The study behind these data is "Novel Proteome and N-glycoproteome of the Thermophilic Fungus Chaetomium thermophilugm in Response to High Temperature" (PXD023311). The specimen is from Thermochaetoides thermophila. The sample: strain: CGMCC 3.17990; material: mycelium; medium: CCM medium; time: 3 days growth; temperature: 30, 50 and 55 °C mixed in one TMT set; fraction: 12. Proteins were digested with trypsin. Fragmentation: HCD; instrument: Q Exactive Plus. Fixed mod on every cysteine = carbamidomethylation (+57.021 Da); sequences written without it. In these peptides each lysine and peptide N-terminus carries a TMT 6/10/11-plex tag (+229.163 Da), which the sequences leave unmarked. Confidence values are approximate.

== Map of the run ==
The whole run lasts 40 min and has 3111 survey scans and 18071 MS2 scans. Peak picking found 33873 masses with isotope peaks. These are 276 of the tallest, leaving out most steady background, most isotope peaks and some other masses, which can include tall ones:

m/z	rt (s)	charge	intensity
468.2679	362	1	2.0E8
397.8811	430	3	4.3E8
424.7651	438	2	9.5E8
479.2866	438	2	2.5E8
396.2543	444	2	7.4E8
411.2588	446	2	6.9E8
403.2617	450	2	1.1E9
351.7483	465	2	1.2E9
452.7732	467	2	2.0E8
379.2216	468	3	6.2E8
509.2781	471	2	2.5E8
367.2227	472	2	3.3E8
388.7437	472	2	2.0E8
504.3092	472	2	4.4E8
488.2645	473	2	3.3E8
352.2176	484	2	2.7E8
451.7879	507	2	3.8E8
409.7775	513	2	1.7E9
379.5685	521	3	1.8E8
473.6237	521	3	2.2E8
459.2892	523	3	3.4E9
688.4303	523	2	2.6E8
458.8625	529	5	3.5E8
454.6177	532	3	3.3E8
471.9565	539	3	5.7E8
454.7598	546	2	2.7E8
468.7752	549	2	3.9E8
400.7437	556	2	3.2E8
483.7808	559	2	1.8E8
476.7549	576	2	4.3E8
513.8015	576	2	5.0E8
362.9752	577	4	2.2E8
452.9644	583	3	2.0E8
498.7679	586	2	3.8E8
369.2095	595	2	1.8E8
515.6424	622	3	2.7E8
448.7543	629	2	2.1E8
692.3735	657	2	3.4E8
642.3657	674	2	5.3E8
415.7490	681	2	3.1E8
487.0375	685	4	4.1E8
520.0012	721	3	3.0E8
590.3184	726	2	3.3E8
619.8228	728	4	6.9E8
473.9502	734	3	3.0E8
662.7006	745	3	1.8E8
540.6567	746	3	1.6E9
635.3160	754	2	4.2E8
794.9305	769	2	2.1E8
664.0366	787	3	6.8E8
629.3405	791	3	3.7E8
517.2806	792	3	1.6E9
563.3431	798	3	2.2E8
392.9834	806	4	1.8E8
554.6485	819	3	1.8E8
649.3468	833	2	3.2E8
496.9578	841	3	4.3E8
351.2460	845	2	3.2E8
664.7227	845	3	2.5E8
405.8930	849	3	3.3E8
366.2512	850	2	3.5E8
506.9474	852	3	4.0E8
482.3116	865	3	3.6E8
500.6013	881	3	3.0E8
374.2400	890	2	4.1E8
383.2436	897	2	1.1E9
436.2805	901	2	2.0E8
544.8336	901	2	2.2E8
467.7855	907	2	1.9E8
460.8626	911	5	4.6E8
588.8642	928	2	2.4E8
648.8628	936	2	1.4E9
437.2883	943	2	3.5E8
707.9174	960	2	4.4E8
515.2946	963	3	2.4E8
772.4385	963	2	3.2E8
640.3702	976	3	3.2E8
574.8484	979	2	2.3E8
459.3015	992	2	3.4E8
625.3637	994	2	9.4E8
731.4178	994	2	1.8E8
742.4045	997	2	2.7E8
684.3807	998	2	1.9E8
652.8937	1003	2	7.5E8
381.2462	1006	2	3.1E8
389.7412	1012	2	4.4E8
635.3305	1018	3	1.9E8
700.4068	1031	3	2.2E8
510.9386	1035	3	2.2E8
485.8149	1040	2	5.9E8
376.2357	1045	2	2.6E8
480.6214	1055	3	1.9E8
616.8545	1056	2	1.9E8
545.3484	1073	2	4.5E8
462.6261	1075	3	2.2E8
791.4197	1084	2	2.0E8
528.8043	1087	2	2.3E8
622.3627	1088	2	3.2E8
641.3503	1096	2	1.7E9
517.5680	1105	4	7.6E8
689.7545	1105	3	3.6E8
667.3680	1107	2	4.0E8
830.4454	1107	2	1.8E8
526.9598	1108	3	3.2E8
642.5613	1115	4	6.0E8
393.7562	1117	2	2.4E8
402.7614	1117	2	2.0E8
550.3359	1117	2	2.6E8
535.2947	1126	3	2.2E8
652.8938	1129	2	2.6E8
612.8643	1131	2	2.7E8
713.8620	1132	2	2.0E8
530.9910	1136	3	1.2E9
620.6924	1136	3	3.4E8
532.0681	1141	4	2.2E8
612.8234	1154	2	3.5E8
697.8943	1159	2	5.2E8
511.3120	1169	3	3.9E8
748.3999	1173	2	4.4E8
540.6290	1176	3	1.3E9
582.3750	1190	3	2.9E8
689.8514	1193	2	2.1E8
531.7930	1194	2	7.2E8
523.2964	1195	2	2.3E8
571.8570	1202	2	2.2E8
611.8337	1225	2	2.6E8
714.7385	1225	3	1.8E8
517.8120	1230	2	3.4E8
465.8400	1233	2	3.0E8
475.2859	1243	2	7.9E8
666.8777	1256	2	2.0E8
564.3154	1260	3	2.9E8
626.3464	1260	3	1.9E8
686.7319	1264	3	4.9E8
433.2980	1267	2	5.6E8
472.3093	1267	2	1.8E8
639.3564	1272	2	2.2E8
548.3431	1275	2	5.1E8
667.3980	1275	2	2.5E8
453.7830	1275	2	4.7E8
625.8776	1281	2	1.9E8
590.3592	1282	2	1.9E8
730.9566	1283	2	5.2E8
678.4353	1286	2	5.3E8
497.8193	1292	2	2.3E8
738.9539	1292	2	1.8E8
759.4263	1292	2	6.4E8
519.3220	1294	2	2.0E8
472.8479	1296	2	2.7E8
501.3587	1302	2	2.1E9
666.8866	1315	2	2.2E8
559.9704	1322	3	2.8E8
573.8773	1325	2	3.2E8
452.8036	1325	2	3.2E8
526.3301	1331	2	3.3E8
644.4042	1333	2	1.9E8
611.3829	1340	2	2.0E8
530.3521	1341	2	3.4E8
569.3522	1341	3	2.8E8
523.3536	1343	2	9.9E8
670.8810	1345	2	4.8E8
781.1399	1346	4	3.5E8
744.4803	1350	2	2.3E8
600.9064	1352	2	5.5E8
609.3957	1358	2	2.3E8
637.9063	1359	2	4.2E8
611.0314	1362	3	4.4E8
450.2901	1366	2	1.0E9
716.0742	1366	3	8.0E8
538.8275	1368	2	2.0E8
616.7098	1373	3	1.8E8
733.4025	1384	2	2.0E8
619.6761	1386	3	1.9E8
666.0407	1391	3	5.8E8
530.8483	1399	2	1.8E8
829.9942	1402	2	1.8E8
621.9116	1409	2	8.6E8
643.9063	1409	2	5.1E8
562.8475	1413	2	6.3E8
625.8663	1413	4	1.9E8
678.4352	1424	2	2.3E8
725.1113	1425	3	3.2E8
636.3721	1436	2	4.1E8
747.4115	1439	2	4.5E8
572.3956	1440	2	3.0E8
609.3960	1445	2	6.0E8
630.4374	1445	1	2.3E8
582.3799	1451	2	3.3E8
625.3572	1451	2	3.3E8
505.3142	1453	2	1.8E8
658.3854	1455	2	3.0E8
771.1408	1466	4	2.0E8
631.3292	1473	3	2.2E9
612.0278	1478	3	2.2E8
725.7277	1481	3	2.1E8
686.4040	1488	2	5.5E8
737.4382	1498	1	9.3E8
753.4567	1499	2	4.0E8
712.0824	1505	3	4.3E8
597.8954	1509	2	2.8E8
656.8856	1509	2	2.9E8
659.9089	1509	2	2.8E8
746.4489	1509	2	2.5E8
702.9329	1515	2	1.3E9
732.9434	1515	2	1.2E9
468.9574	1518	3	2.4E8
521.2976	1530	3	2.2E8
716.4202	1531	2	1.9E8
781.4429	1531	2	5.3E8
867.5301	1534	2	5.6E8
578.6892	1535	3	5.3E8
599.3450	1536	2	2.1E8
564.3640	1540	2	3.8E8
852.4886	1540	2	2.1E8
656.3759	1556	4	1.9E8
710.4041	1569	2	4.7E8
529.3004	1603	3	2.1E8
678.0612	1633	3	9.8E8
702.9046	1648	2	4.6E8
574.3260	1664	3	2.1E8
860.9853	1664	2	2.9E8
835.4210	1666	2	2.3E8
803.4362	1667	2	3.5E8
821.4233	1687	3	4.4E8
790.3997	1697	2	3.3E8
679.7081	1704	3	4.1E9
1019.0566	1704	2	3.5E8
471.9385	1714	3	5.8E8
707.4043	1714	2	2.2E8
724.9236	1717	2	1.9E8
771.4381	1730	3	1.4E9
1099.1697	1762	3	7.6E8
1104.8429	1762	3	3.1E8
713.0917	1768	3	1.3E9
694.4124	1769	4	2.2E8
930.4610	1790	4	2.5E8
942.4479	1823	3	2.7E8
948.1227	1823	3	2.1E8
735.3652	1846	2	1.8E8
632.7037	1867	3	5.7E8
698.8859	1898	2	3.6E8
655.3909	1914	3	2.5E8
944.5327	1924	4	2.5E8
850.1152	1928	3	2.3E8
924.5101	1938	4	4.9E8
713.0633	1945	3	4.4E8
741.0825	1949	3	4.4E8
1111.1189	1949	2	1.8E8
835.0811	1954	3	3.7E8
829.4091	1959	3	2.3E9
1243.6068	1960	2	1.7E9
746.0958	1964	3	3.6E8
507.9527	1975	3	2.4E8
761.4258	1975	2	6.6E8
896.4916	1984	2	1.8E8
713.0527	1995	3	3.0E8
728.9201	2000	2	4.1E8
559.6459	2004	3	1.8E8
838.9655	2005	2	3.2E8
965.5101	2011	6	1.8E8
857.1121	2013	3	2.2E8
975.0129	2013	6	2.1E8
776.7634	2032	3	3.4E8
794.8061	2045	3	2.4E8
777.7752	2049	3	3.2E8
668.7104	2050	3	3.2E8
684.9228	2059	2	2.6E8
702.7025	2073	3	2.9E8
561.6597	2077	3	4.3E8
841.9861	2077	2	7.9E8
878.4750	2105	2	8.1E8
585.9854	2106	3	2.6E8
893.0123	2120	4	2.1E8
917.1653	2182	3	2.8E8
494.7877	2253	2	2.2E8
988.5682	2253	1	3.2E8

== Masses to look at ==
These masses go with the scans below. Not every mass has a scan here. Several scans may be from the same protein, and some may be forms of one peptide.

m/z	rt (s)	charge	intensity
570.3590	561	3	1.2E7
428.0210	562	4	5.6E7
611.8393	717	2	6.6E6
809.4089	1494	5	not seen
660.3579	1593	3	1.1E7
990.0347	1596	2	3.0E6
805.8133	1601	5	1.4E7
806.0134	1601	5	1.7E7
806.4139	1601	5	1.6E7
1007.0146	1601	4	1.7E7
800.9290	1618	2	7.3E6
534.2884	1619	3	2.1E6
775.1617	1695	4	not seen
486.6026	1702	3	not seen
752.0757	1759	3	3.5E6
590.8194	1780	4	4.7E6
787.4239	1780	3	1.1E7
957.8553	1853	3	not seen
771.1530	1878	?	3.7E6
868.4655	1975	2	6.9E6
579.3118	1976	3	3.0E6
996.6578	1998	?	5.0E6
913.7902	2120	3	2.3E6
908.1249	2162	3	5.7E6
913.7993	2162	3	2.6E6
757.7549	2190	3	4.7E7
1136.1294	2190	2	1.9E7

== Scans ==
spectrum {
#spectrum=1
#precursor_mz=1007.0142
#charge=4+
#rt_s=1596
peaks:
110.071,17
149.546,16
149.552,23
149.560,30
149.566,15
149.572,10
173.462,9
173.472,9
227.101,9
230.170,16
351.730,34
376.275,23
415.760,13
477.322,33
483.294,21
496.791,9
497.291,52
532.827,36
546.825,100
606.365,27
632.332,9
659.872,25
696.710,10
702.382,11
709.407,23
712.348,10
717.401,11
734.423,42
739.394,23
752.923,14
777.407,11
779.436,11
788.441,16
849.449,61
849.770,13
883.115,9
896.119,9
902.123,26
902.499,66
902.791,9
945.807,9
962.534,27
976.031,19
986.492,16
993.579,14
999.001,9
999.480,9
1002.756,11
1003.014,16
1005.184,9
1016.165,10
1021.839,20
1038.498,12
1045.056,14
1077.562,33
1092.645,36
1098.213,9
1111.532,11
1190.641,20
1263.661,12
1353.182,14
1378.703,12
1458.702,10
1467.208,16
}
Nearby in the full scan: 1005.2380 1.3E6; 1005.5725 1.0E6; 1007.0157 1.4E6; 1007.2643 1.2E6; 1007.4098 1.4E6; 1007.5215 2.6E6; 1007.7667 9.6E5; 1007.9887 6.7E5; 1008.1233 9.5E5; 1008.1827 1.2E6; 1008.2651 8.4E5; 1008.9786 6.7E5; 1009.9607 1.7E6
Assignments:
imm H	110.071
internal PE	227.101
whole tag	230.170
b2^2+	351.730
y1	376.275
b3^2+	415.760
y2	477.322
b4^2+	497.291
b5^2+	546.825
y3	606.365
b7^2+	659.872
b14^3+	696.710
b8^2+	709.407
y4-NH3	717.401
y4	734.423
b15^3+	739.394
b9^2+	752.923
b16^3+	777.407
b10-H2O^2+	779.436
b10^2+	788.441
y5	849.449
b19^3+	883.115
b20^3+	902.123
b12^2+	902.499
b21^3+	945.807
y6	962.534
b13^2+	976.031
b4	993.579
precursor-NH3^4+	1002.756
precursor-NH3^4+ M+1	1003.014
b23^3+	1021.839
y7	1077.562
b5	1092.645
y17^2+	1111.532
y8	1190.641
y10	1378.703
y24^2+	1467.208
Plausible peptides:
  KDQYVPEVSALDFHQNSETGMLDIDQETK, confident, 99%

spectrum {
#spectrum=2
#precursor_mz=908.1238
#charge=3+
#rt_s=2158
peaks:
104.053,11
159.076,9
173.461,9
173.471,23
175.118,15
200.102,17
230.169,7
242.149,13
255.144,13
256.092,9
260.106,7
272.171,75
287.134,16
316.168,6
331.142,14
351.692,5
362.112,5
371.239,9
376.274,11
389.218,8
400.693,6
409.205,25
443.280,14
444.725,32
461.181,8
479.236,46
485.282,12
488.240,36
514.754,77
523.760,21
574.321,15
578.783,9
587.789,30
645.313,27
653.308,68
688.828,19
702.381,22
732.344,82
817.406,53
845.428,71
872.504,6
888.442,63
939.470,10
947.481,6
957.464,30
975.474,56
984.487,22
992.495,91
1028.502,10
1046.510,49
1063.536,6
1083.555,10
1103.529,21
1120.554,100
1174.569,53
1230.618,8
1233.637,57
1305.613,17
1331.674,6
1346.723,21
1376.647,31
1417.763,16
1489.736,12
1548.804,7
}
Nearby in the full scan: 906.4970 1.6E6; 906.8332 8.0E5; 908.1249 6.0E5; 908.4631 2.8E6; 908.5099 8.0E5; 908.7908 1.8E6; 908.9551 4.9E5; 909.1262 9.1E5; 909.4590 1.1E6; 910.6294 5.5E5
Assignments:
imm M	104.053
internal AS	159.076
y1	175.118
internal AQ	200.102
whole tag	230.169
internal LQ	242.149
y2-NH3	255.144
internal MQ	260.106
y2	272.171
internal SAQ	287.134
internal MAL	316.168
internal AQM	331.142
internal SCN	362.112
y3	371.239
internal LQF	389.218
b2	443.280
internal SCNV	461.181
y4	485.282
y8-NH3^2+	488.240
b3	574.321
y5	645.313
b4	702.381
y6	732.344
b5	817.406
y7	845.428
b6	888.442
a7	947.481
b7-H2O	957.464
b7	975.474
y8	992.495
b8-H2O	1028.502
b8	1046.510
y9-NH3	1103.529
y9	1120.554
b9	1174.569
y10	1233.637
b10	1305.613
y11	1346.723
b11	1376.647
y12	1417.763
b12	1489.736
y13	1548.804
Plausible peptides:
  VNMQDASAQMALLQFISCNVPR, confident, 99%

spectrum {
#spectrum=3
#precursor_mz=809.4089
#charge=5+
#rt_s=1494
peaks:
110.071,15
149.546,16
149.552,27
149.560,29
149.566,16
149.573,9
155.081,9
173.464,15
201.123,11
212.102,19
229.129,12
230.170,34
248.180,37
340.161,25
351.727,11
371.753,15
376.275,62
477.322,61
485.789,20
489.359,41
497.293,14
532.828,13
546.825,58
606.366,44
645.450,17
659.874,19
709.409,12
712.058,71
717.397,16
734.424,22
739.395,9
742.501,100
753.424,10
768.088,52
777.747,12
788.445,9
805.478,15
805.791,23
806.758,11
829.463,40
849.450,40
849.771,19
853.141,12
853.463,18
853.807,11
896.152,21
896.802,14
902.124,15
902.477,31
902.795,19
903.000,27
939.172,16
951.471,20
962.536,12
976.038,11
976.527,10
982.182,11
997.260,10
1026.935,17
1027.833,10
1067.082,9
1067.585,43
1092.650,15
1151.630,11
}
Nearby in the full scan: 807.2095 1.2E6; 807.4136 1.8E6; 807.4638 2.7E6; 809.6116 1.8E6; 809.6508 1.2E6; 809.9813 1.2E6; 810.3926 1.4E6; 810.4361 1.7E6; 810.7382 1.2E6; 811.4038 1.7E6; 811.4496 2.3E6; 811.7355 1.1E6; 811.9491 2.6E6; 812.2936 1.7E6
Assignments:
imm H	110.071
whole tag	230.170
b2^2+	351.727
y1	376.275
y2	477.322
b4^2+	497.293
b5^2+	546.825
y3	606.366
b7^2+	659.874
b8^2+	709.409
y4-NH3	717.397
y4	734.424
b15^3+	739.395
b16^3+	777.747
b10^2+	788.445
precursor-NH3^5+	805.791
b17^3+	806.758
y5	849.450
b18^3+	849.771
b21^3+	951.471
y6	962.536
b13^2+	976.038
b5	1092.650
Plausible peptides:
  KDQYVPEVSALDFHQN(deam)SETGM(ox)LDIDQETK via the M+1 peak, possible, 60%
  KDQYVPEVSALDFHQ(deam)NSETGM(ox)LDIDQETK via the M+1 peak, unlikely, 15%
  KDQYVPEVSALDFHQNSETGM(ox)LDIDQETK via the M+2 peak, unlikely, 15%

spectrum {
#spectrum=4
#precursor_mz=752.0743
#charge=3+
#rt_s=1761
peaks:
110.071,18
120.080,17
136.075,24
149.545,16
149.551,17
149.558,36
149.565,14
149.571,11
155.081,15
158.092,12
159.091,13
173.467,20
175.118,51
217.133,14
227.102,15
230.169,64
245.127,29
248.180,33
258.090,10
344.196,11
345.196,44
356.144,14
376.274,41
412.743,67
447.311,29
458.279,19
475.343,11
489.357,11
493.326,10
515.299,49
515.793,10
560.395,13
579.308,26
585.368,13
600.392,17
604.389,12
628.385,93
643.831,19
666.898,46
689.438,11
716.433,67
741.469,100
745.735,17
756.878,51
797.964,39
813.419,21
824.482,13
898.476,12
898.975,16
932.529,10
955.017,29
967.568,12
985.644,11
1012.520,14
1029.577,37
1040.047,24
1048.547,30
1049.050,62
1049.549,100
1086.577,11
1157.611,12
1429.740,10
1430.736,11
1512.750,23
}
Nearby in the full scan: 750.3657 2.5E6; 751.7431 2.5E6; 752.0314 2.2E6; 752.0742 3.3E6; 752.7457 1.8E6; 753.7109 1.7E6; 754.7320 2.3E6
Assignments:
imm F	120.080
imm Y	136.075
y1-NH3	158.092
y1	175.118
internal PE	227.102
whole tag	230.169
b1	345.196
internal PEE	356.144
y4^2+	412.743
b2	458.279
b3	515.299
y7^2+	579.308
a4	600.392
b4	628.385
y8^2+	643.831
b5	741.469
precursor-H2O^3+	745.735
y10^2+	756.878
y11^2+	813.419
y4	824.482
y13^2+	898.476
y13^2+ M+1	898.975
y14^2+	955.017
b7	967.568
b14^2+	1040.047
y6	1086.577
y7	1157.611
b11	1429.740
b11 M+1	1430.736
y10	1512.750
Plausible peptides:
  DLGILPEEAFDKYER via the M+1 peak, confident, 99%

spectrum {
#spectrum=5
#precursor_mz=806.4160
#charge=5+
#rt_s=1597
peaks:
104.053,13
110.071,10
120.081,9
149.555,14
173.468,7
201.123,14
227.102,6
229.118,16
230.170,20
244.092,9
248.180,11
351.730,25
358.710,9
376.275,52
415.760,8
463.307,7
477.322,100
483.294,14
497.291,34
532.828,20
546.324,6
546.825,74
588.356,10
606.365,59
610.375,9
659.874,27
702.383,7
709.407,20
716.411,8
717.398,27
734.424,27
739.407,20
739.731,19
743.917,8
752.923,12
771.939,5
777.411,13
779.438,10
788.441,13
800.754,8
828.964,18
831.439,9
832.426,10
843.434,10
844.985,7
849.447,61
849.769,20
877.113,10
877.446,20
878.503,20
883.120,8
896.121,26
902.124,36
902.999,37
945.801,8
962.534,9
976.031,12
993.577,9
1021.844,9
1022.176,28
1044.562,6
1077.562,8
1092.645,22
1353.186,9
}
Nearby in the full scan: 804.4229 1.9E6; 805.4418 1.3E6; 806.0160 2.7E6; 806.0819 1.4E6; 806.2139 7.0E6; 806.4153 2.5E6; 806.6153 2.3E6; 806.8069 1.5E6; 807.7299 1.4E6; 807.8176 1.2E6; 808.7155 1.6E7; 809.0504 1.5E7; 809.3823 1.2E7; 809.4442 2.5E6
Assignments:
imm M	104.053
imm H	110.071
imm F	120.081
internal EV-CO	201.123
internal PE	227.102
internal EV	229.118
whole tag	230.170
internal DQ	244.092
b2^2+	351.730
y4-H2O^2+	358.710
y1	376.275
b3^2+	415.760
y2	477.322
b4^2+	497.291
b5^2+	546.825
y3-H2O	588.356
y3	606.365
b7^2+	659.874
b8^2+	709.407
y4-H2O	716.411
y4-NH3	717.398
y4	734.424
b9-H2O^2+	743.917
b9^2+	752.923
b16^3+	777.411
b10-H2O^2+	779.438
b10^2+	788.441
y5-H2O	831.439
y5-NH3	832.426
b11^2+	844.985
y5	849.447
b19^3+	883.120
b20^3+	902.124
b21^3+	945.801
y6	962.534
b13^2+	976.031
b4	993.577
b23^3+	1021.844
b23^3+ M+1	1022.176
b14^2+	1044.562
y7	1077.562
b5	1092.645
Plausible peptides:
  KDQYVPEVSALDFHQNSETGMLDIDQETK via the M+3 peak, probable, 90%
  KDQYVPEVSALDFHQN(deam)SETGMLDIDQETK via the M+2 peak, unlikely, 5%

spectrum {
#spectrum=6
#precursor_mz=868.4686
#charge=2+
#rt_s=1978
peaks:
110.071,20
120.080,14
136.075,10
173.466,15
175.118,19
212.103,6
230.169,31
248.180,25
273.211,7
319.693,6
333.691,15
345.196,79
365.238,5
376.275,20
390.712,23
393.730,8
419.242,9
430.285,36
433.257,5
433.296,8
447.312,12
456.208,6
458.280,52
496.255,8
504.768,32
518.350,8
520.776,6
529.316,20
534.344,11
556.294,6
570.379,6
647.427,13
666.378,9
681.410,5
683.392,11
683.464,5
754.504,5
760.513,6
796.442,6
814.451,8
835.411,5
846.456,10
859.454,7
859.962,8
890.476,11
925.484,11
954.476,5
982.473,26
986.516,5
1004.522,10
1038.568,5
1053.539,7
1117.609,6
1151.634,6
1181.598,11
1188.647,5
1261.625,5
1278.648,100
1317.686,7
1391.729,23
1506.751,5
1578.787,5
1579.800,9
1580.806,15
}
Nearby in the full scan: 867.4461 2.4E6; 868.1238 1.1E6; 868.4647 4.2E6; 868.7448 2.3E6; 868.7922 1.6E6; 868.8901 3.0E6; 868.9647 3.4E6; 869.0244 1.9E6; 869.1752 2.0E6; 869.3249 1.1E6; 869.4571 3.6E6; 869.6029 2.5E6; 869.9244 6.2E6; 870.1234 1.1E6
Assignments:
imm Y	136.075
y1	175.118
whole tag	230.169
b1	345.196
y3	419.242
a2	430.285
b2	458.280
b5	683.392
b6	846.456
precursor-H2O^2+	859.454
precursor-H2O^2+ M+1	859.962
y8	890.476
b8-H2O	986.516
b8	1004.522
y9	1053.539
b9	1117.609
y11	1181.598
b10	1188.647
y12-NH3	1261.625
y12	1278.648
b11	1317.686
y13	1391.729
Plausible peptides:
  DIPGAYGTLAELMR, probable, 90%

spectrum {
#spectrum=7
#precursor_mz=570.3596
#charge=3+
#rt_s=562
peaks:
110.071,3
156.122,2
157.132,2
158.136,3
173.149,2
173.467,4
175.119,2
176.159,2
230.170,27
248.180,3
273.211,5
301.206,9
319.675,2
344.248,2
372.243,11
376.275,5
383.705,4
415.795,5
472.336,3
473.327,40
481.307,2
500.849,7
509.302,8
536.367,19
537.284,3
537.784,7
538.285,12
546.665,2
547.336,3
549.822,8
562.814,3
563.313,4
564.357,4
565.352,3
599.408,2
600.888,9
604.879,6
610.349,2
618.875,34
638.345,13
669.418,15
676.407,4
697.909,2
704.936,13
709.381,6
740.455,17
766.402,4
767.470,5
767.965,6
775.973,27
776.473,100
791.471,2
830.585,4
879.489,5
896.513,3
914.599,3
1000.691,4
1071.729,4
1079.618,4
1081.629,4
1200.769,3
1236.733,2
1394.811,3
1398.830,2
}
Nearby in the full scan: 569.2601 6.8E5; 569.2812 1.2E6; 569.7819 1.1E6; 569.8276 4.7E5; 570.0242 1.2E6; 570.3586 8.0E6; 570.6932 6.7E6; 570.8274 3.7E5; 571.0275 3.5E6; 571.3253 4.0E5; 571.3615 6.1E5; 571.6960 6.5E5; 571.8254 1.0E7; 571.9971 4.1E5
Assignments:
imm H	110.071
whole tag	230.170
a1	273.211
b1	301.206
b4^2+	319.675
a2	344.248
b2	372.243
y1	376.275
b6^2+	383.705
y3^2+	415.795
y4^2+	472.336
y2	473.327
a3	481.307
y5^2+	500.849
b3	509.302
y6^2+	536.367
precursor-H2O^3+	564.357
internal AGLK	599.408
y7^2+	600.888
a4	610.349
b8^2+	618.875
b4	638.345
y8^2+	669.418
y9^2+	704.936
b5	709.381
b6	766.402
y3	830.585
b7	879.489
y5	1000.691
y6	1071.729
y7	1200.769
b8	1236.733
Plausible peptides:
  AAHEAGLKPK, confident, 99%

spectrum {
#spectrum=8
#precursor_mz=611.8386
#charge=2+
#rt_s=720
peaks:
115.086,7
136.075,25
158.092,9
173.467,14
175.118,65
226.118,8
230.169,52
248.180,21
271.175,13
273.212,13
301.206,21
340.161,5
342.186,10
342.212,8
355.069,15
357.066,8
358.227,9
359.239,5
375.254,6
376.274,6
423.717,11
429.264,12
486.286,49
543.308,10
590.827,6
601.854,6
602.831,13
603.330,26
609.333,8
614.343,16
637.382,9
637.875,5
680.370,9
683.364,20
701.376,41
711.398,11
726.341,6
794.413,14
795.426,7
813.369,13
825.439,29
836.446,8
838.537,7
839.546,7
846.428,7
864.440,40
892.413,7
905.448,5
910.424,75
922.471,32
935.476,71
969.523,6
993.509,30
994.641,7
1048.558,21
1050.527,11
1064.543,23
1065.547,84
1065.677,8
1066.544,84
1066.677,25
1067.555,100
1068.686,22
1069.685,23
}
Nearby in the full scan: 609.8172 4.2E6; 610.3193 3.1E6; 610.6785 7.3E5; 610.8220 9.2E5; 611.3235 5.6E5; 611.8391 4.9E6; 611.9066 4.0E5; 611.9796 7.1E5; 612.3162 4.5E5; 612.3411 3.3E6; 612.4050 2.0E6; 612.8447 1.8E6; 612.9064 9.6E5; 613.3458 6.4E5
Assignments:
imm Y	136.075
y1-NH3	158.092
y1	175.118
whole tag	230.169
y2-NH3	271.175
a1	273.212
b1	301.206
b4-H2O^2+	342.186
precursor-H2O^2+	602.831
precursor-NH3^2+	603.330
b4-H2O	683.364
b4	701.376
y7-NH3	905.448
y7	922.471
b6	935.476
b7	1048.558
Plausible peptides:
  AERDAYLR, unlikely, 25%
  AERDYALR, unlikely, 10%

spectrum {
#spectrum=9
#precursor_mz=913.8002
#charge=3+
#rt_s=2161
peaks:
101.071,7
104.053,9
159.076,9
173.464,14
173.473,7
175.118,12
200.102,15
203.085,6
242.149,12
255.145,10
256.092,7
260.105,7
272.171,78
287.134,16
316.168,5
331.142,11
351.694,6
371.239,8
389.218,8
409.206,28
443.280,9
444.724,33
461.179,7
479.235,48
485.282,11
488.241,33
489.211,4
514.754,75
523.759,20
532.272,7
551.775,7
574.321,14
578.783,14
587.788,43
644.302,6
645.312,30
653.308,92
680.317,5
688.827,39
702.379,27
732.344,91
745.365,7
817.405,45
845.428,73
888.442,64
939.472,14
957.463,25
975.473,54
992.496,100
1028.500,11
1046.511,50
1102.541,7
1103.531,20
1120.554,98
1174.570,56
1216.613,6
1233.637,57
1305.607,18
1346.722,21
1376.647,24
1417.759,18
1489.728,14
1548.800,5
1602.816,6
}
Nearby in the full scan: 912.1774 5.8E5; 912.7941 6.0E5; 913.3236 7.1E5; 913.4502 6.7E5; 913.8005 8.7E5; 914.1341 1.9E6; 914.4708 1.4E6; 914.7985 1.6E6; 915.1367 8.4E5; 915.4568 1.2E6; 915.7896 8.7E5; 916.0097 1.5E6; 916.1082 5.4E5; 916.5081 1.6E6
Assignments:
imm Q	101.071
imm M	104.053
internal AS	159.076
y1	175.118
internal AQ	200.102
internal LQ	242.149
y2-NH3	255.145
internal MQ	260.105
y2	272.171
internal SAQ	287.134
y3	371.239
internal LQF	389.218
b2	443.280
internal SCNV	461.179
y4	485.282
y8-NH3^2+	488.241
y9-H2O^2+	551.775
b3	574.321
y5	645.312
b4	702.379
y6	732.344
b5	817.405
y7	845.428
b6	888.442
b7-H2O	957.463
b7	975.473
y8	992.496
b8-H2O	1028.500
b8	1046.511
y9-H2O	1102.541
y9-NH3	1103.531
y9	1120.554
b9	1174.570
y10-NH3	1216.613
y10	1233.637
y11	1346.722
y12	1417.759
Plausible peptides:
  VNMQDASAQM(ox)ALLQFISCNVPR via the M+1 peak, probable, 90%

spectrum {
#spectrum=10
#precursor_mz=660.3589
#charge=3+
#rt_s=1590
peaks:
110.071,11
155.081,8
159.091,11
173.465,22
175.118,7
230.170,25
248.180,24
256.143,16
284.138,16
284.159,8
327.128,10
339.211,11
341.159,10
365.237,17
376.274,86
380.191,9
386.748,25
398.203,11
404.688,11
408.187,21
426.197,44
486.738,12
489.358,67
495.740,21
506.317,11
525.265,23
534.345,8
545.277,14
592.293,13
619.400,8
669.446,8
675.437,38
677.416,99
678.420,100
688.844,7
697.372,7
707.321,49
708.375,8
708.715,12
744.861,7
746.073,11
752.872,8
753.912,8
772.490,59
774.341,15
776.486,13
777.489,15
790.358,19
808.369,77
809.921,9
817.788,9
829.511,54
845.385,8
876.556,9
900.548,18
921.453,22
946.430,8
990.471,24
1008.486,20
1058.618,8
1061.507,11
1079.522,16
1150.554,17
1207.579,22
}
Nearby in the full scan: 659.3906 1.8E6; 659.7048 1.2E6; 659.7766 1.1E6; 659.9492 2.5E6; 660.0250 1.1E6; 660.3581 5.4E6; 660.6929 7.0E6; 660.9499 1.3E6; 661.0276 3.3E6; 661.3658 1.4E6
Assignments:
internal GP	155.081
imm W	159.091
whole tag	230.170
internal PW-CO	256.143
internal PW	284.138
internal GPW	341.159
y1	376.274
y4^2+	386.748
y2	489.358
b3	592.293
y3	675.437
b4	707.321
y4	772.490
b5-H2O	790.358
b5	808.369
y5	829.511
y6	900.548
b6	921.453
b7-H2O	990.471
b7	1008.486
y8	1058.618
b8-H2O	1061.507
b8	1079.522
b9	1150.554
b10	1207.579
Plausible peptides:
  CTTDTISAAGPWLK, confident, 99%

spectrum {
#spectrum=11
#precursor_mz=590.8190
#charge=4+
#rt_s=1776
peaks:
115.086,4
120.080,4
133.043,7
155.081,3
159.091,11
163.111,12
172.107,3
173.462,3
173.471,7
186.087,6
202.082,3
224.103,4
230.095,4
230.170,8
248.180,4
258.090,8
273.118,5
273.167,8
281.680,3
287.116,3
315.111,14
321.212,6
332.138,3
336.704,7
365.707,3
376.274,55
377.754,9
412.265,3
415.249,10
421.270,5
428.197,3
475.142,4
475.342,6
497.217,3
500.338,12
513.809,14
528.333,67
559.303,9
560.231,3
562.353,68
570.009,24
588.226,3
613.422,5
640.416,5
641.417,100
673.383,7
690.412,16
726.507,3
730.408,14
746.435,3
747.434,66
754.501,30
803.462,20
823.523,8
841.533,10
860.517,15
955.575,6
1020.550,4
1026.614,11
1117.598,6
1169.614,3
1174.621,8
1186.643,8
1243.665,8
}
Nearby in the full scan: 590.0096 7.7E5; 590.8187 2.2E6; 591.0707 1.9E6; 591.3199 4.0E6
Assignments:
imm C(cam)	133.043
internal GP	155.081
imm W	159.091
internal NA	186.087
internal SN	202.082
internal PC-CO	230.095
whole tag	230.170
internal PC	258.090
internal SNA	273.118
y2-NH3^2+	273.167
y2^2+	281.680
internal CGP	315.111
y4-NH3^2+	365.707
y1	376.274
b3	415.249
internal GPCI	428.197
internal CGPC	475.142
a4	500.338
b4	528.333
y7^2+	559.303
y2	562.353
a5	613.422
b5	641.417
y3-NH3	673.383
y3	690.412
a6	726.507
y4-NH3	730.408
y4	747.434
b6	754.501
b7-H2O	823.523
b7	841.533
y5	860.517
b8	955.575
y6	1020.550
b9	1026.614
y7	1117.598
b10-NH3	1169.614
y8	1174.621
b10	1186.643
b11	1243.665
Plausible peptides:
  AGGILLSNACGPCIGQWK, confident, 99%

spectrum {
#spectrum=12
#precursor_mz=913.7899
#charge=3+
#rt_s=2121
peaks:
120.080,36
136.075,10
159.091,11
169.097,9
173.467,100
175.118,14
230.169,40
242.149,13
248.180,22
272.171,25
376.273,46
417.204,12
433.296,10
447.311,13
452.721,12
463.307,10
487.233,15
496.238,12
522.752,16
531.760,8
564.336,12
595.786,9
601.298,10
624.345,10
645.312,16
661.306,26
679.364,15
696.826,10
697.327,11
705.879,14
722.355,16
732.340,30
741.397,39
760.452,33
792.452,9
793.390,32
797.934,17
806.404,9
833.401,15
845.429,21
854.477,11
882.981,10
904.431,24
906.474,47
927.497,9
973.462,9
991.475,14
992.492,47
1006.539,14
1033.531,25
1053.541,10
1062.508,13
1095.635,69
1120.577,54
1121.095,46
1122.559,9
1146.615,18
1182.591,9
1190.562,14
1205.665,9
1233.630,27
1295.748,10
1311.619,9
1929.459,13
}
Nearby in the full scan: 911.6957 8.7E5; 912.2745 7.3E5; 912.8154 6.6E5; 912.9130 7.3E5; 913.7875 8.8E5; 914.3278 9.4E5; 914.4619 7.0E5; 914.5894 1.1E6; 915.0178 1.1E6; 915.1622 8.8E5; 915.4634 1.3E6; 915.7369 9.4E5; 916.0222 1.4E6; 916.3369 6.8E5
Assignments:
imm F	120.080
y1	175.118
whole tag	230.169
y2	272.171
y5	645.312
y6	732.340
b5	833.401
y7	845.429
b6	904.431
b7-H2O	973.462
b7	991.475
y8	992.492
b8	1062.508
b9	1190.562
y10	1233.630
Plausible peptides:
  VNM(ox)QDASAQMALLQFISCNVPR via the M+1 peak, confident, 99%

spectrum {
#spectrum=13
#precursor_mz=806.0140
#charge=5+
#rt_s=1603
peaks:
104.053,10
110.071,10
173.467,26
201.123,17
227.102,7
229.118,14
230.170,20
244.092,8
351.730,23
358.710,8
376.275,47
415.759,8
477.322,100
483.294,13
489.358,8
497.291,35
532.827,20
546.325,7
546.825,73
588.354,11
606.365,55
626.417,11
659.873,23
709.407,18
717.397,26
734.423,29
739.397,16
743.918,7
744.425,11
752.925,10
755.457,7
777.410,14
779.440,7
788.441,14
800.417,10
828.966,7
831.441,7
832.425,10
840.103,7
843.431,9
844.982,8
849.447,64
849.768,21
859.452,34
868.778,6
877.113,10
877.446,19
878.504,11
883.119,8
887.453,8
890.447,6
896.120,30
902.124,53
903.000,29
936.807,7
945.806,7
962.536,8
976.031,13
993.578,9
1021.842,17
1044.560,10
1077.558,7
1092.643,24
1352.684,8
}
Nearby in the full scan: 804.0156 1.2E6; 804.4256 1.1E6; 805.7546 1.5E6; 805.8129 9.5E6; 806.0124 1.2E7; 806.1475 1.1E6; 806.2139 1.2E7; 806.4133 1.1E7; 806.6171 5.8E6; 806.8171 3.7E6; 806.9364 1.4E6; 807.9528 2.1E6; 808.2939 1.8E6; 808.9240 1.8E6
Assignments:
imm M	104.053
imm H	110.071
internal EV-CO	201.123
internal PE	227.102
internal EV	229.118
whole tag	230.170
internal DQ	244.092
b2^2+	351.730
y4-H2O^2+	358.710
y1	376.275
b3^2+	415.759
y2	477.322
b4^2+	497.291
b5^2+	546.825
y3-H2O	588.354
y3	606.365
b7^2+	659.873
b8^2+	709.407
y4-NH3	717.397
y4	734.423
b15^3+	739.397
b9-H2O^2+	743.918
b9-H2O^2+ M+1	744.425
b9^2+	752.925
b16^3+	777.410
b10-H2O^2+	779.440
b10^2+	788.441
y5-H2O	831.441
y5-NH3	832.425
b11^2+	844.982
y5	849.447
b19^3+	883.119
b20^3+	902.124
b21^3+	945.806
y6	962.536
b13^2+	976.031
b4	993.578
b23^3+	1021.842
b14^2+	1044.560
y7	1077.558
b5	1092.643
b20^2+	1352.684
Plausible peptides:
  KDQYVPEVSALDFHQNSETGMLDIDQETK via the M+1 peak, confident, 98%

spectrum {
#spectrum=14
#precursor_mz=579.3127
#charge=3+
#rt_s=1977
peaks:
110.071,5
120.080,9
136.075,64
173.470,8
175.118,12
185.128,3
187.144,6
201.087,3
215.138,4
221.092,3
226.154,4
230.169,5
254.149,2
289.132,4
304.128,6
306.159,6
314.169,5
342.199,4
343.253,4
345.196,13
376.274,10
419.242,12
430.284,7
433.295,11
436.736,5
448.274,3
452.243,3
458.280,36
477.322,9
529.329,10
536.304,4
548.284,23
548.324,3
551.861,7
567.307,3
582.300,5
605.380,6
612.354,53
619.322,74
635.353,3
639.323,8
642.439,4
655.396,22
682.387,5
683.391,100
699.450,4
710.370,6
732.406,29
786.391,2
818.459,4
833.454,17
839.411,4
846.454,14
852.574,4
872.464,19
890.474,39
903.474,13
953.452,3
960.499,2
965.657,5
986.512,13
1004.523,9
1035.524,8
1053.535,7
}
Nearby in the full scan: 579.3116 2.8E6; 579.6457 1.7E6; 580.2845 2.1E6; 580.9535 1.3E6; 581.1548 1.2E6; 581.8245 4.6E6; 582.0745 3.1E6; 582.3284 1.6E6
Same neutral mass as scan 6, at another charge and at about the same time. The peaks in common include scan 6's b2, b5, b6, b8, y1, y3, y8 and y9.
Assignments:
imm Y	136.075
y1	175.118
internal LA	185.128
internal TL-CO	187.144
internal AE	201.087
internal TL	215.138
internal YG	221.092
whole tag	230.169
y2-NH3	289.132
y2	306.159
internal LAE	314.169
b1	345.196
y3	419.242
a2	430.284
y8-H2O^2+	436.736
b2	458.280
y4	548.284
y11-H2O^2+	582.300
b4	612.354
y5	619.322
a5	655.396
b5	683.391
y6	732.406
a6	818.459
y7	833.454
b6	846.454
y8-H2O	872.464
y8	890.474
b7	903.474
b8-H2O	986.512
b8	1004.523
y9-H2O	1035.524
y9	1053.535
Plausible peptides:
  DIPGAYGTLAELMR, confident, 99%

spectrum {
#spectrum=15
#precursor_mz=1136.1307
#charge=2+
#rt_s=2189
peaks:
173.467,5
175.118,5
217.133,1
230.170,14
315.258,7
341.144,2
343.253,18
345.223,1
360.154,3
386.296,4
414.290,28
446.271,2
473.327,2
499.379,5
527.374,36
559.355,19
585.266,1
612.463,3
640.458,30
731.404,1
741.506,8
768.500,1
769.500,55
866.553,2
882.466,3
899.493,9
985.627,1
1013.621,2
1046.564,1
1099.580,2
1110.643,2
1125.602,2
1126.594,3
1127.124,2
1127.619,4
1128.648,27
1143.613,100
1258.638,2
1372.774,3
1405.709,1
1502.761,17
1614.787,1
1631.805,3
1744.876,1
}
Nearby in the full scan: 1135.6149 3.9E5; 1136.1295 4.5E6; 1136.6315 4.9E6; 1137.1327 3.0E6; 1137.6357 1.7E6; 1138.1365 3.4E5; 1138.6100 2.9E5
Assignments:
y1	175.118
whole tag	230.170
a1	315.258
internal PAGD	341.144
b1	343.253
y3	345.223
internal PFD	360.154
a2	386.296
b2	414.290
y4	446.271
a3	499.379
b3	527.374
y5	559.355
internal PFPAGD	585.266
a4	612.463
b4	640.458
y7	731.404
a5	741.506
b5	769.500
b6	866.553
y9-NH3	882.466
y9	899.493
a7	985.627
b7	1013.621
y10	1046.564
b8-H2O	1110.643
y11-H2O	1125.602
y11-NH3	1126.594
precursor-H2O^2+	1127.124
precursor-NH3^2+	1127.619
b8	1128.648
y11	1143.613
y12	1258.638
b10	1372.774
y13	1405.709
y14	1502.761
y15-NH3	1614.787
y15	1631.805
y16	1744.876
Plausible peptides:
  LALLEPFDPFPAGDLTGLR, confident, 99%

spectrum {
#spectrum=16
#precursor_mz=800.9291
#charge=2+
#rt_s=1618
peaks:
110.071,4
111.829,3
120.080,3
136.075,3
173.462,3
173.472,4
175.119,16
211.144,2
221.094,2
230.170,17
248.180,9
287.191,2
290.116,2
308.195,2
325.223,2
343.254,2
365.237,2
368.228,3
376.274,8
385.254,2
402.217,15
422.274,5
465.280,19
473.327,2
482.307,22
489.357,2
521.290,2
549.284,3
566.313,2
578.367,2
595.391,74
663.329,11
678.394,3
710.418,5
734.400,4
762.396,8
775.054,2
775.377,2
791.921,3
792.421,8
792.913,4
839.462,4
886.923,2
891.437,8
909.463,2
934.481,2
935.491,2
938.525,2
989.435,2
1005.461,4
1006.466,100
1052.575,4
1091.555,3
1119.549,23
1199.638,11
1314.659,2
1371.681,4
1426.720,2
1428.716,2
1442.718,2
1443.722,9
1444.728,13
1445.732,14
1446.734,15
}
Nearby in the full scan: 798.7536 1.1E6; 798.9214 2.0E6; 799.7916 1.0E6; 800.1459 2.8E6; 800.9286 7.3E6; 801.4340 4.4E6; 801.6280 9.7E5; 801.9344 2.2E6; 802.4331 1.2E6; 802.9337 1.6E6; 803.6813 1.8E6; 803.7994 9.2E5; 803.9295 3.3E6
Assignments:
imm F	120.080
y1	175.119
internal IP	211.144
whole tag	230.170
b1	287.191
internal IPP	308.195
y3-NH3	368.228
y3	385.254
b2	402.217
y4-NH3	465.280
y4	482.307
a3	521.290
b3	549.284
y5-NH3	578.367
y5	595.391
b4	663.329
y6	710.418
a5	734.400
b5	762.396
precursor-H2O^2+	791.921
precursor-NH3^2+	792.421
y7	839.462
b6	891.437
y8	938.525
b7-NH3	989.435
b7	1006.466
y9	1052.575
a8	1091.555
b8	1119.549
y10	1199.638
y11	1314.659
Plausible peptides:
  GDFNVEDIPPLR, confident, 99%

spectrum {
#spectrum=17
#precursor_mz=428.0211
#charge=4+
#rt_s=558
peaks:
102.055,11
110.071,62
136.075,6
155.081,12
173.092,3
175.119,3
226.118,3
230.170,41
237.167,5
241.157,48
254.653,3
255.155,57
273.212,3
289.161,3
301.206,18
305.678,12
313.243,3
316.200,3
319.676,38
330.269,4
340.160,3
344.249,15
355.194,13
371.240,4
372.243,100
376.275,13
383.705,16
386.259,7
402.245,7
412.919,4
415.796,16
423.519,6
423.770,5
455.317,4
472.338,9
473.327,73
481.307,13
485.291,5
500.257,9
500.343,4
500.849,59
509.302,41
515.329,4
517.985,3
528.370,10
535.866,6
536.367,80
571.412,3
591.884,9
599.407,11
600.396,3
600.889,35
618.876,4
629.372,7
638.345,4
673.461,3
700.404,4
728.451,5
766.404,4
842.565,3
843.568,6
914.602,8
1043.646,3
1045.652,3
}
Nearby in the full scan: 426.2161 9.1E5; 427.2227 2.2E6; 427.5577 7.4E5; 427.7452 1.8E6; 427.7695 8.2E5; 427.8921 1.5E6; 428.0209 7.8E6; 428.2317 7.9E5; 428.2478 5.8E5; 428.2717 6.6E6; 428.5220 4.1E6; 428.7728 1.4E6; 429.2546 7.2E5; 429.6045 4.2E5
The same neutral mass as scan 7, at another charge and at about the same time. Shared peaks include that scan's b8^2+, y1, y2, y3^2+, y4^2+, y5^2+, y6^2+ and y7^2+.
Assignments:
imm E	102.055
imm H	110.071
whole tag	230.170
y2^2+	237.167
b3^2+	255.155
a1	273.212
b1	301.206
b4^2+	319.676
a2	344.249
b5^2+	355.194
b2	372.243
y1	376.275
b6^2+	383.705
b8^3+	412.919
y3^2+	415.796
precursor-H2O^4+	423.519
precursor-NH3^4+	423.770
y2-H2O	455.317
y4^2+	472.338
y2	473.327
a3	481.307
y5^2+	500.849
b3	509.302
internal GLK	528.370
y6^2+	536.367
y7-H2O^2+	591.884
internal AGLK	599.407
y7^2+	600.889
b8^2+	618.876
b4	638.345
b6	766.404
Plausible peptides:
  AAHEAGLKPK, confident, 99%

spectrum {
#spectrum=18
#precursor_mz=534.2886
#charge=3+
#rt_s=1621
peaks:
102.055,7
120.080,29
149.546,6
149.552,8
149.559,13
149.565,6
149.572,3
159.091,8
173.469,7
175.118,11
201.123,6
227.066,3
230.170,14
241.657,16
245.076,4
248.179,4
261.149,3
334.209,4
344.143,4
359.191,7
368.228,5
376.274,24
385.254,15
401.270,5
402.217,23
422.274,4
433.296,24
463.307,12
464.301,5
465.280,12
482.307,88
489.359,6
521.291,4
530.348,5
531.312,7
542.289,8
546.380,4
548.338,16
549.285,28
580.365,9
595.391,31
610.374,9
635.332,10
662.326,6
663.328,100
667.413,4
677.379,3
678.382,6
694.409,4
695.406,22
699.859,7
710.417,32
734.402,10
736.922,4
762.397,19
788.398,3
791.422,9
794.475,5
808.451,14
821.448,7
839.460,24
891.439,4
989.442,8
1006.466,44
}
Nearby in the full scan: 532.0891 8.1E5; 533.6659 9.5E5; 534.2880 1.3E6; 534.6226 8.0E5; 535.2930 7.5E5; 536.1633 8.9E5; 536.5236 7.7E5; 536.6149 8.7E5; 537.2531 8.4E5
Same neutral mass as scan 16, at another charge and at about the same time. Recurring here: that scan's b6, b7, y1, y3, y4, y5, y6 and y7.
Assignments:
imm E	102.055
imm F	120.080
y1	175.118
internal ED-H2O	227.066
whole tag	230.170
y4^2+	241.657
internal ED	245.076
internal VED	344.143
y3-NH3	368.228
y3	385.254
b2	402.217
y4-NH3	465.280
y4	482.307
a3	521.291
b3	549.285
y5	595.391
a4	635.332
b4	663.328
y6	710.417
a5	734.402
b5	762.397
y7-H2O	821.448
y7	839.460
b6	891.439
b7-NH3	989.442
b7	1006.466
Plausible peptides:
  GDFNVEDIPPLR, confident, 99%

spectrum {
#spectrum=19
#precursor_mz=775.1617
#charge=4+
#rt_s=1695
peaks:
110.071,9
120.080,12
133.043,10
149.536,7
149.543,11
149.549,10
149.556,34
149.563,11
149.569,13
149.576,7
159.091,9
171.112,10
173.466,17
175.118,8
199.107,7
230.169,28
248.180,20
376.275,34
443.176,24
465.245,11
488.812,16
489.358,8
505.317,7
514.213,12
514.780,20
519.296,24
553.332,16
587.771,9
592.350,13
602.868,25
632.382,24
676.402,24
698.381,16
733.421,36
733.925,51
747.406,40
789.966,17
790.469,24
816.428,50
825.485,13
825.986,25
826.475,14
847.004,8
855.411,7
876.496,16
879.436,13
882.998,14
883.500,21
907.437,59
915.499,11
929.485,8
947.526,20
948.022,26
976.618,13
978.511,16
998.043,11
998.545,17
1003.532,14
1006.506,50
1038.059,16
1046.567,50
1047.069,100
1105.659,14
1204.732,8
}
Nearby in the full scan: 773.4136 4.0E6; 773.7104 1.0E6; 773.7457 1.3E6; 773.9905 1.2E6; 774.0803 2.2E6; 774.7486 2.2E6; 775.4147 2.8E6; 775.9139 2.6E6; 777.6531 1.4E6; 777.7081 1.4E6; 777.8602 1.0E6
Assignments:
imm F	120.080
imm C(cam)	133.043
internal PT-CO	171.112
internal PT	199.107
whole tag	230.169
y1	376.275
internal PTED	443.176
y5^2+	488.812
internal PTEDA	514.213
b3	519.296
y6^2+	553.332
y7^2+	602.868
b4	632.382
y8^2+	676.402
y9^2+	733.421
y9^2+ M+1	733.925
b5	747.406
y10^2+	789.966
y10^2+ M+1	790.469
y11^2+	825.485
y11^2+ M+1	825.986
y12^2+	882.998
y12^2+ M+1	883.500
b6	907.437
y13^2+	947.526
y13^2+ M+1	948.022
y5	976.618
a7	978.511
y14^2+	998.043
y14^2+ M+1	998.545
b7	1006.506
y15-NH3^2+	1038.059
y15^2+	1046.567
y15^2+ M+1	1047.069
y6	1105.659
y7	1204.732
Plausible peptides:
  TSTIDCVPTEDALNFVEGGEKK, confident, 99%

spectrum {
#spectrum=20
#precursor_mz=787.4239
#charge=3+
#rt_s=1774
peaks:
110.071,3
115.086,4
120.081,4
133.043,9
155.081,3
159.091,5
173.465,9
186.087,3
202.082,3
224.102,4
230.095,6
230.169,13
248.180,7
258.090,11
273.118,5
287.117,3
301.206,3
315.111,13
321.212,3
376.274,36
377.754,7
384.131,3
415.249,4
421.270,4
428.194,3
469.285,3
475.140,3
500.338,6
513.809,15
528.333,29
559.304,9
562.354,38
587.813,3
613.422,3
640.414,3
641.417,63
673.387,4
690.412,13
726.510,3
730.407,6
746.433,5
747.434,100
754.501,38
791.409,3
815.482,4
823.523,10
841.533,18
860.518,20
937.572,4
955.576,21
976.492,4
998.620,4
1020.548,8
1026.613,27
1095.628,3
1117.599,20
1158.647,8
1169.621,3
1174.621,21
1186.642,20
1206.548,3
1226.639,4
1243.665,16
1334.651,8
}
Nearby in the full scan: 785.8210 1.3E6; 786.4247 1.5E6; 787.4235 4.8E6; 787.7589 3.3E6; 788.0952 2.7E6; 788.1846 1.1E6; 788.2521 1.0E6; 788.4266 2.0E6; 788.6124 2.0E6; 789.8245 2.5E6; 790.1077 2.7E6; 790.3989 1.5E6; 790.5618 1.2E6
Same neutral mass as scan 11, in a different charge state and at about the same time. The peaks in common include that scan's y2, y3, y4, y5, y6, y7, y7^2+ and y8.
Assignments:
imm C(cam)	133.043
internal GP	155.081
imm W	159.091
internal NA	186.087
internal SN	202.082
internal PC-CO	230.095
whole tag	230.169
internal PC	258.090
internal SNA	273.118
b1	301.206
internal CGP	315.111
y1	376.274
b3	415.249
internal GPCI	428.194
internal CGPC	475.140
a4	500.338
b4	528.333
y7^2+	559.304
y2	562.354
y8^2+	587.813
a5	613.422
b5	641.417
y3-NH3	673.387
y3	690.412
a6	726.510
y4-NH3	730.407
y4	747.434
b6	754.501
b7-H2O	823.523
b7	841.533
y5	860.518
b8-H2O	937.572
b8	955.576
a9	998.620
y6	1020.548
b9	1026.613
y7	1117.599
a10	1158.647
b10-NH3	1169.621
y8	1174.621
b10	1186.642
b11-NH3	1226.639
b11	1243.665
y9	1334.651
Plausible peptides:
  AGGILLSNACGPCIGQWK, confident, 99%

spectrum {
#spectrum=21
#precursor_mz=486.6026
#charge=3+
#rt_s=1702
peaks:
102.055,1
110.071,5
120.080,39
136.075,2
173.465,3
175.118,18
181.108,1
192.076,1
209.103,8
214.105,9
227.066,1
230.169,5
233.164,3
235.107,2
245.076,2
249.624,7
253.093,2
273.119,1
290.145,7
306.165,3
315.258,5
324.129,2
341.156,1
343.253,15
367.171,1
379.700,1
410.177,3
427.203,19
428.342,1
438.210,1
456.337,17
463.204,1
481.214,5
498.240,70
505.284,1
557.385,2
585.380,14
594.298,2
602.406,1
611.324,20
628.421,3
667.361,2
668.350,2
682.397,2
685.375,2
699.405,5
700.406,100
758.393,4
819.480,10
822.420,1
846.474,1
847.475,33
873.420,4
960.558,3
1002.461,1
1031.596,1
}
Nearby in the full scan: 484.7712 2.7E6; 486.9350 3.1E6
Assignments:
imm E	102.055
imm H	110.071
imm F	120.080
y1	175.118
internal AH-CO	181.108
internal AH	209.103
y3^2+	214.105
internal ED-H2O	227.066
whole tag	230.169
internal ED	245.076
y4^2+	249.624
internal HD	253.093
y2-NH3	273.119
y2	290.145
y5^2+	306.165
a1	315.258
internal AHD	324.129
b1	343.253
y6^2+	379.700
y3-NH3	410.177
y3	427.203
a2	428.342
b2	456.337
y4-NH3	481.214
y4	498.240
a3	557.385
b3	585.380
y5-NH3	594.298
y5	611.324
b4-H2O	682.397
b4	700.406
y6	758.393
a5	819.480
b5	847.475
y7	873.420
b6	960.558
y8	1002.461
b7	1031.596
Plausible peptides:
  IIEDFIAHDR, confident, 99%

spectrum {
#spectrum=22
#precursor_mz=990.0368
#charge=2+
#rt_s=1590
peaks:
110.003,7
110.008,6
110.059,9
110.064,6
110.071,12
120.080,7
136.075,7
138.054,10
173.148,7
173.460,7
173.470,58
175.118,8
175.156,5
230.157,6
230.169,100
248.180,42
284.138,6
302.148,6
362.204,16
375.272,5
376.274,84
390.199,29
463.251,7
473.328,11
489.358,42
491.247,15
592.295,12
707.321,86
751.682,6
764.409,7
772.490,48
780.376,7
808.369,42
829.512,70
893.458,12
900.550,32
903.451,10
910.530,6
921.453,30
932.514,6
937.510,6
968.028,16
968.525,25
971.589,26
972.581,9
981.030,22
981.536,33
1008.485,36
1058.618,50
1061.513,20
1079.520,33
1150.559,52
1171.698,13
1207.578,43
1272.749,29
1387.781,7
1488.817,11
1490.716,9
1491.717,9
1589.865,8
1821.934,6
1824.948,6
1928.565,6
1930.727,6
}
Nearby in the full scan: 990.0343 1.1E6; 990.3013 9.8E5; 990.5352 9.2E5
The same neutral mass as scan 10, in a different charge state and at about the same time. The peaks in common include scan 10's b9, b10, y1, y2, y4, y5, y6 and y8.
Assignments:
whole tag	230.169
internal PW	284.138
a1	362.204
y1	376.274
b1	390.199
a2	463.251
y2	489.358
b2	491.247
b3	592.295
b4	707.321
y4	772.490
a5	780.376
b5	808.369
y5	829.512
a6	893.458
y6	900.550
b6-H2O	903.451
b6	921.453
y7	971.589
precursor-H2O^2+	981.030
precursor-H2O^2+ M+1	981.536
b7	1008.485
y8	1058.618
b8-H2O	1061.513
b8	1079.520
b9	1150.559
y9	1171.698
b10	1207.578
y10	1272.749
y11	1387.781
y12	1488.817
b12	1490.716
b12 M+1	1491.717
y13	1589.865
Plausible peptides:
  CTTDTISAAGPWLK, confident, 99%

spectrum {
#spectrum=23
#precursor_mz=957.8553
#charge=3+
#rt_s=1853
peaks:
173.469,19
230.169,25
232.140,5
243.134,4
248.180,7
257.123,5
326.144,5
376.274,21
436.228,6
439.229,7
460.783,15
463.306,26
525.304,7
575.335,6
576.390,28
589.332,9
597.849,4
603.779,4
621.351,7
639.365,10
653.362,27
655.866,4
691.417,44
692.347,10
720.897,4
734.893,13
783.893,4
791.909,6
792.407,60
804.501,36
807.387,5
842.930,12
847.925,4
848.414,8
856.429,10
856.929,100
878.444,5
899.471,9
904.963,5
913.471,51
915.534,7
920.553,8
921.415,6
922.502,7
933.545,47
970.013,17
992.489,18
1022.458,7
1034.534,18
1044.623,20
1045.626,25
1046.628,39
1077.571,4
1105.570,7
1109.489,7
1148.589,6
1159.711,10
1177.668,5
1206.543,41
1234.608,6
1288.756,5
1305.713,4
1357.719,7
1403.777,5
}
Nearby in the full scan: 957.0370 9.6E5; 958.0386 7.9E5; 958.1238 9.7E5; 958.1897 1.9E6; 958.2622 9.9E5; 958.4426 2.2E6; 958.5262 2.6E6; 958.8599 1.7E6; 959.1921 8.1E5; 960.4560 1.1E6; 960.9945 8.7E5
Assignments:
whole tag	230.169
internal EL	243.134
internal GAQ	257.123
y1	376.274
b4^2+	460.783
y2	463.306
b5^2+	525.304
y3	576.390
b7^2+	589.332
b8^2+	653.362
y4	691.417
b9^2+	734.893
b10-NH3^2+	783.893
b10^2+	792.407
y5	804.501
b11-H2O^2+	847.925
b11-NH3^2+	848.414
b11^2+	856.929
b12-NH3^2+	904.963
b12^2+	913.471
y6-H2O	915.534
b4	920.553
y6	933.545
b13^2+	970.013
b14^2+	1034.534
y7	1046.628
b16^2+	1148.589
y8	1159.711
b7	1177.668
y9	1288.756
b8	1305.713
y10	1403.777
Plausible peptides:
  FKADEGAQYDELIEIDLSK, confident, 99%

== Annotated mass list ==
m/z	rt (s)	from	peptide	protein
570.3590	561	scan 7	AAHEAGLKPK	Aconitate hydratase, mitochondrial (G0SE79)
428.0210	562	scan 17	AAHEAGLKPK	Aconitate hydratase, mitochondrial (G0SE79)
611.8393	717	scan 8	AERDAYLR (only a guess)	Structural maintenance of chromosomes protein (G0S6B9), if the peptide is right
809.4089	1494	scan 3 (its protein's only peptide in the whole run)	KDQYVPEVSALDFHQN(deam)SETGM(ox)LDIDQETK via the M+1 peak (uncertain)	40S ribosomal protein S17-like protein (G0S871) (rests on one peptide)
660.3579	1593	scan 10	CTTDTISAAGPWLK	Aconitate hydratase, mitochondrial (G0SE79)
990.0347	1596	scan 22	CTTDTISAAGPWLK	Aconitate hydratase, mitochondrial (G0SE79)
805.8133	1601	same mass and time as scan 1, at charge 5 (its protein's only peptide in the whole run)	KDQYVPEVSALDFHQNSETGMLDIDQETK	40S ribosomal protein S17-like protein (G0S871) (rests on one peptide)
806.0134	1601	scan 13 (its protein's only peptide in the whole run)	KDQYVPEVSALDFHQNSETGMLDIDQETK via the M+1 peak	40S ribosomal protein S17-like protein (G0S871) (rests on one peptide)
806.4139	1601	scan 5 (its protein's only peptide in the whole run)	KDQYVPEVSALDFHQNSETGMLDIDQETK via the M+3 peak	40S ribosomal protein S17-like protein (G0S871) (rests on one peptide)
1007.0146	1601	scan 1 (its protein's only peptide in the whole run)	KDQYVPEVSALDFHQNSETGMLDIDQETK	40S ribosomal protein S17-like protein (G0S871) (rests on one peptide)
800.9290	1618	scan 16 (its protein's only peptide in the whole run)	GDFNVEDIPPLR	Putative ribosomal protein (G0SE45) (rests on one peptide)
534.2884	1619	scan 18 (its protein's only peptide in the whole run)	GDFNVEDIPPLR	Putative ribosomal protein (G0SE45) (rests on one peptide)
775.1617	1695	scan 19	TSTIDCVPTEDALNFVEGGEKK	Structural maintenance of chromosomes protein (G0S6B9)
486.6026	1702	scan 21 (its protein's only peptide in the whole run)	IIEDFIAHDR	Uncharacterized protein (G0SEF4) (rests on one peptide)
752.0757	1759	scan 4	DLGILPEEAFDKYER via the M+1 peak	Structural maintenance of chromosomes protein (G0S6B9)
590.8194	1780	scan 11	AGGILLSNACGPCIGQWK	Aconitate hydratase, mitochondrial (G0SE79)
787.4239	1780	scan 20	AGGILLSNACGPCIGQWK	Aconitate hydratase, mitochondrial (G0SE79)
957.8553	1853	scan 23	FKADEGAQYDELIEIDLSK	Aconitate hydratase, mitochondrial (G0SE79)
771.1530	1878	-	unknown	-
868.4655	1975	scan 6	DIPGAYGTLAELMR	Structural maintenance of chromosomes protein (G0S6B9)
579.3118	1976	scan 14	DIPGAYGTLAELMR	Structural maintenance of chromosomes protein (G0S6B9)
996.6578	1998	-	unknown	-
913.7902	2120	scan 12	VNM(ox)QDASAQMALLQFISCNVPR via the M+1 peak	Aconitate hydratase, mitochondrial (G0SE79)
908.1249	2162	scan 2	VNMQDASAQMALLQFISCNVPR	Aconitate hydratase, mitochondrial (G0SE79)
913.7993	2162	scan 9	VNMQDASAQM(ox)ALLQFISCNVPR via the M+1 peak	Aconitate hydratase, mitochondrial (G0SE79)
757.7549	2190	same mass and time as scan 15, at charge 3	LALLEPFDPFPAGDLTGLR	Aconitate hydratase, mitochondrial (G0SE79)
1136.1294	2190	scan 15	LALLEPFDPFPAGDLTGLR	Aconitate hydratase, mitochondrial (G0SE79)

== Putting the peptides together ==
- Scans 2, 7, 9, 10, 11, 12, 15, 17, 20, 22 and 23: 6 peptides of Aconitate hydratase, mitochondrial (CTHT_0062780, G0SE79, Chaetomium thermophilum). These scans cover residues 106-127, 348-366, 424-433, 461-478, 589-607 and 616-629 of its 812 residues.
- Scans 4, 6, 14 and 19: 3 peptides of Structural maintenance of chromosomes protein (CTHT_0026200, G0S6B9, Chaetomium thermophilum). These scans cover residues 520-533, 936-950 and 1186-1207 of its 1207 residues. Scan 8 may belong here too.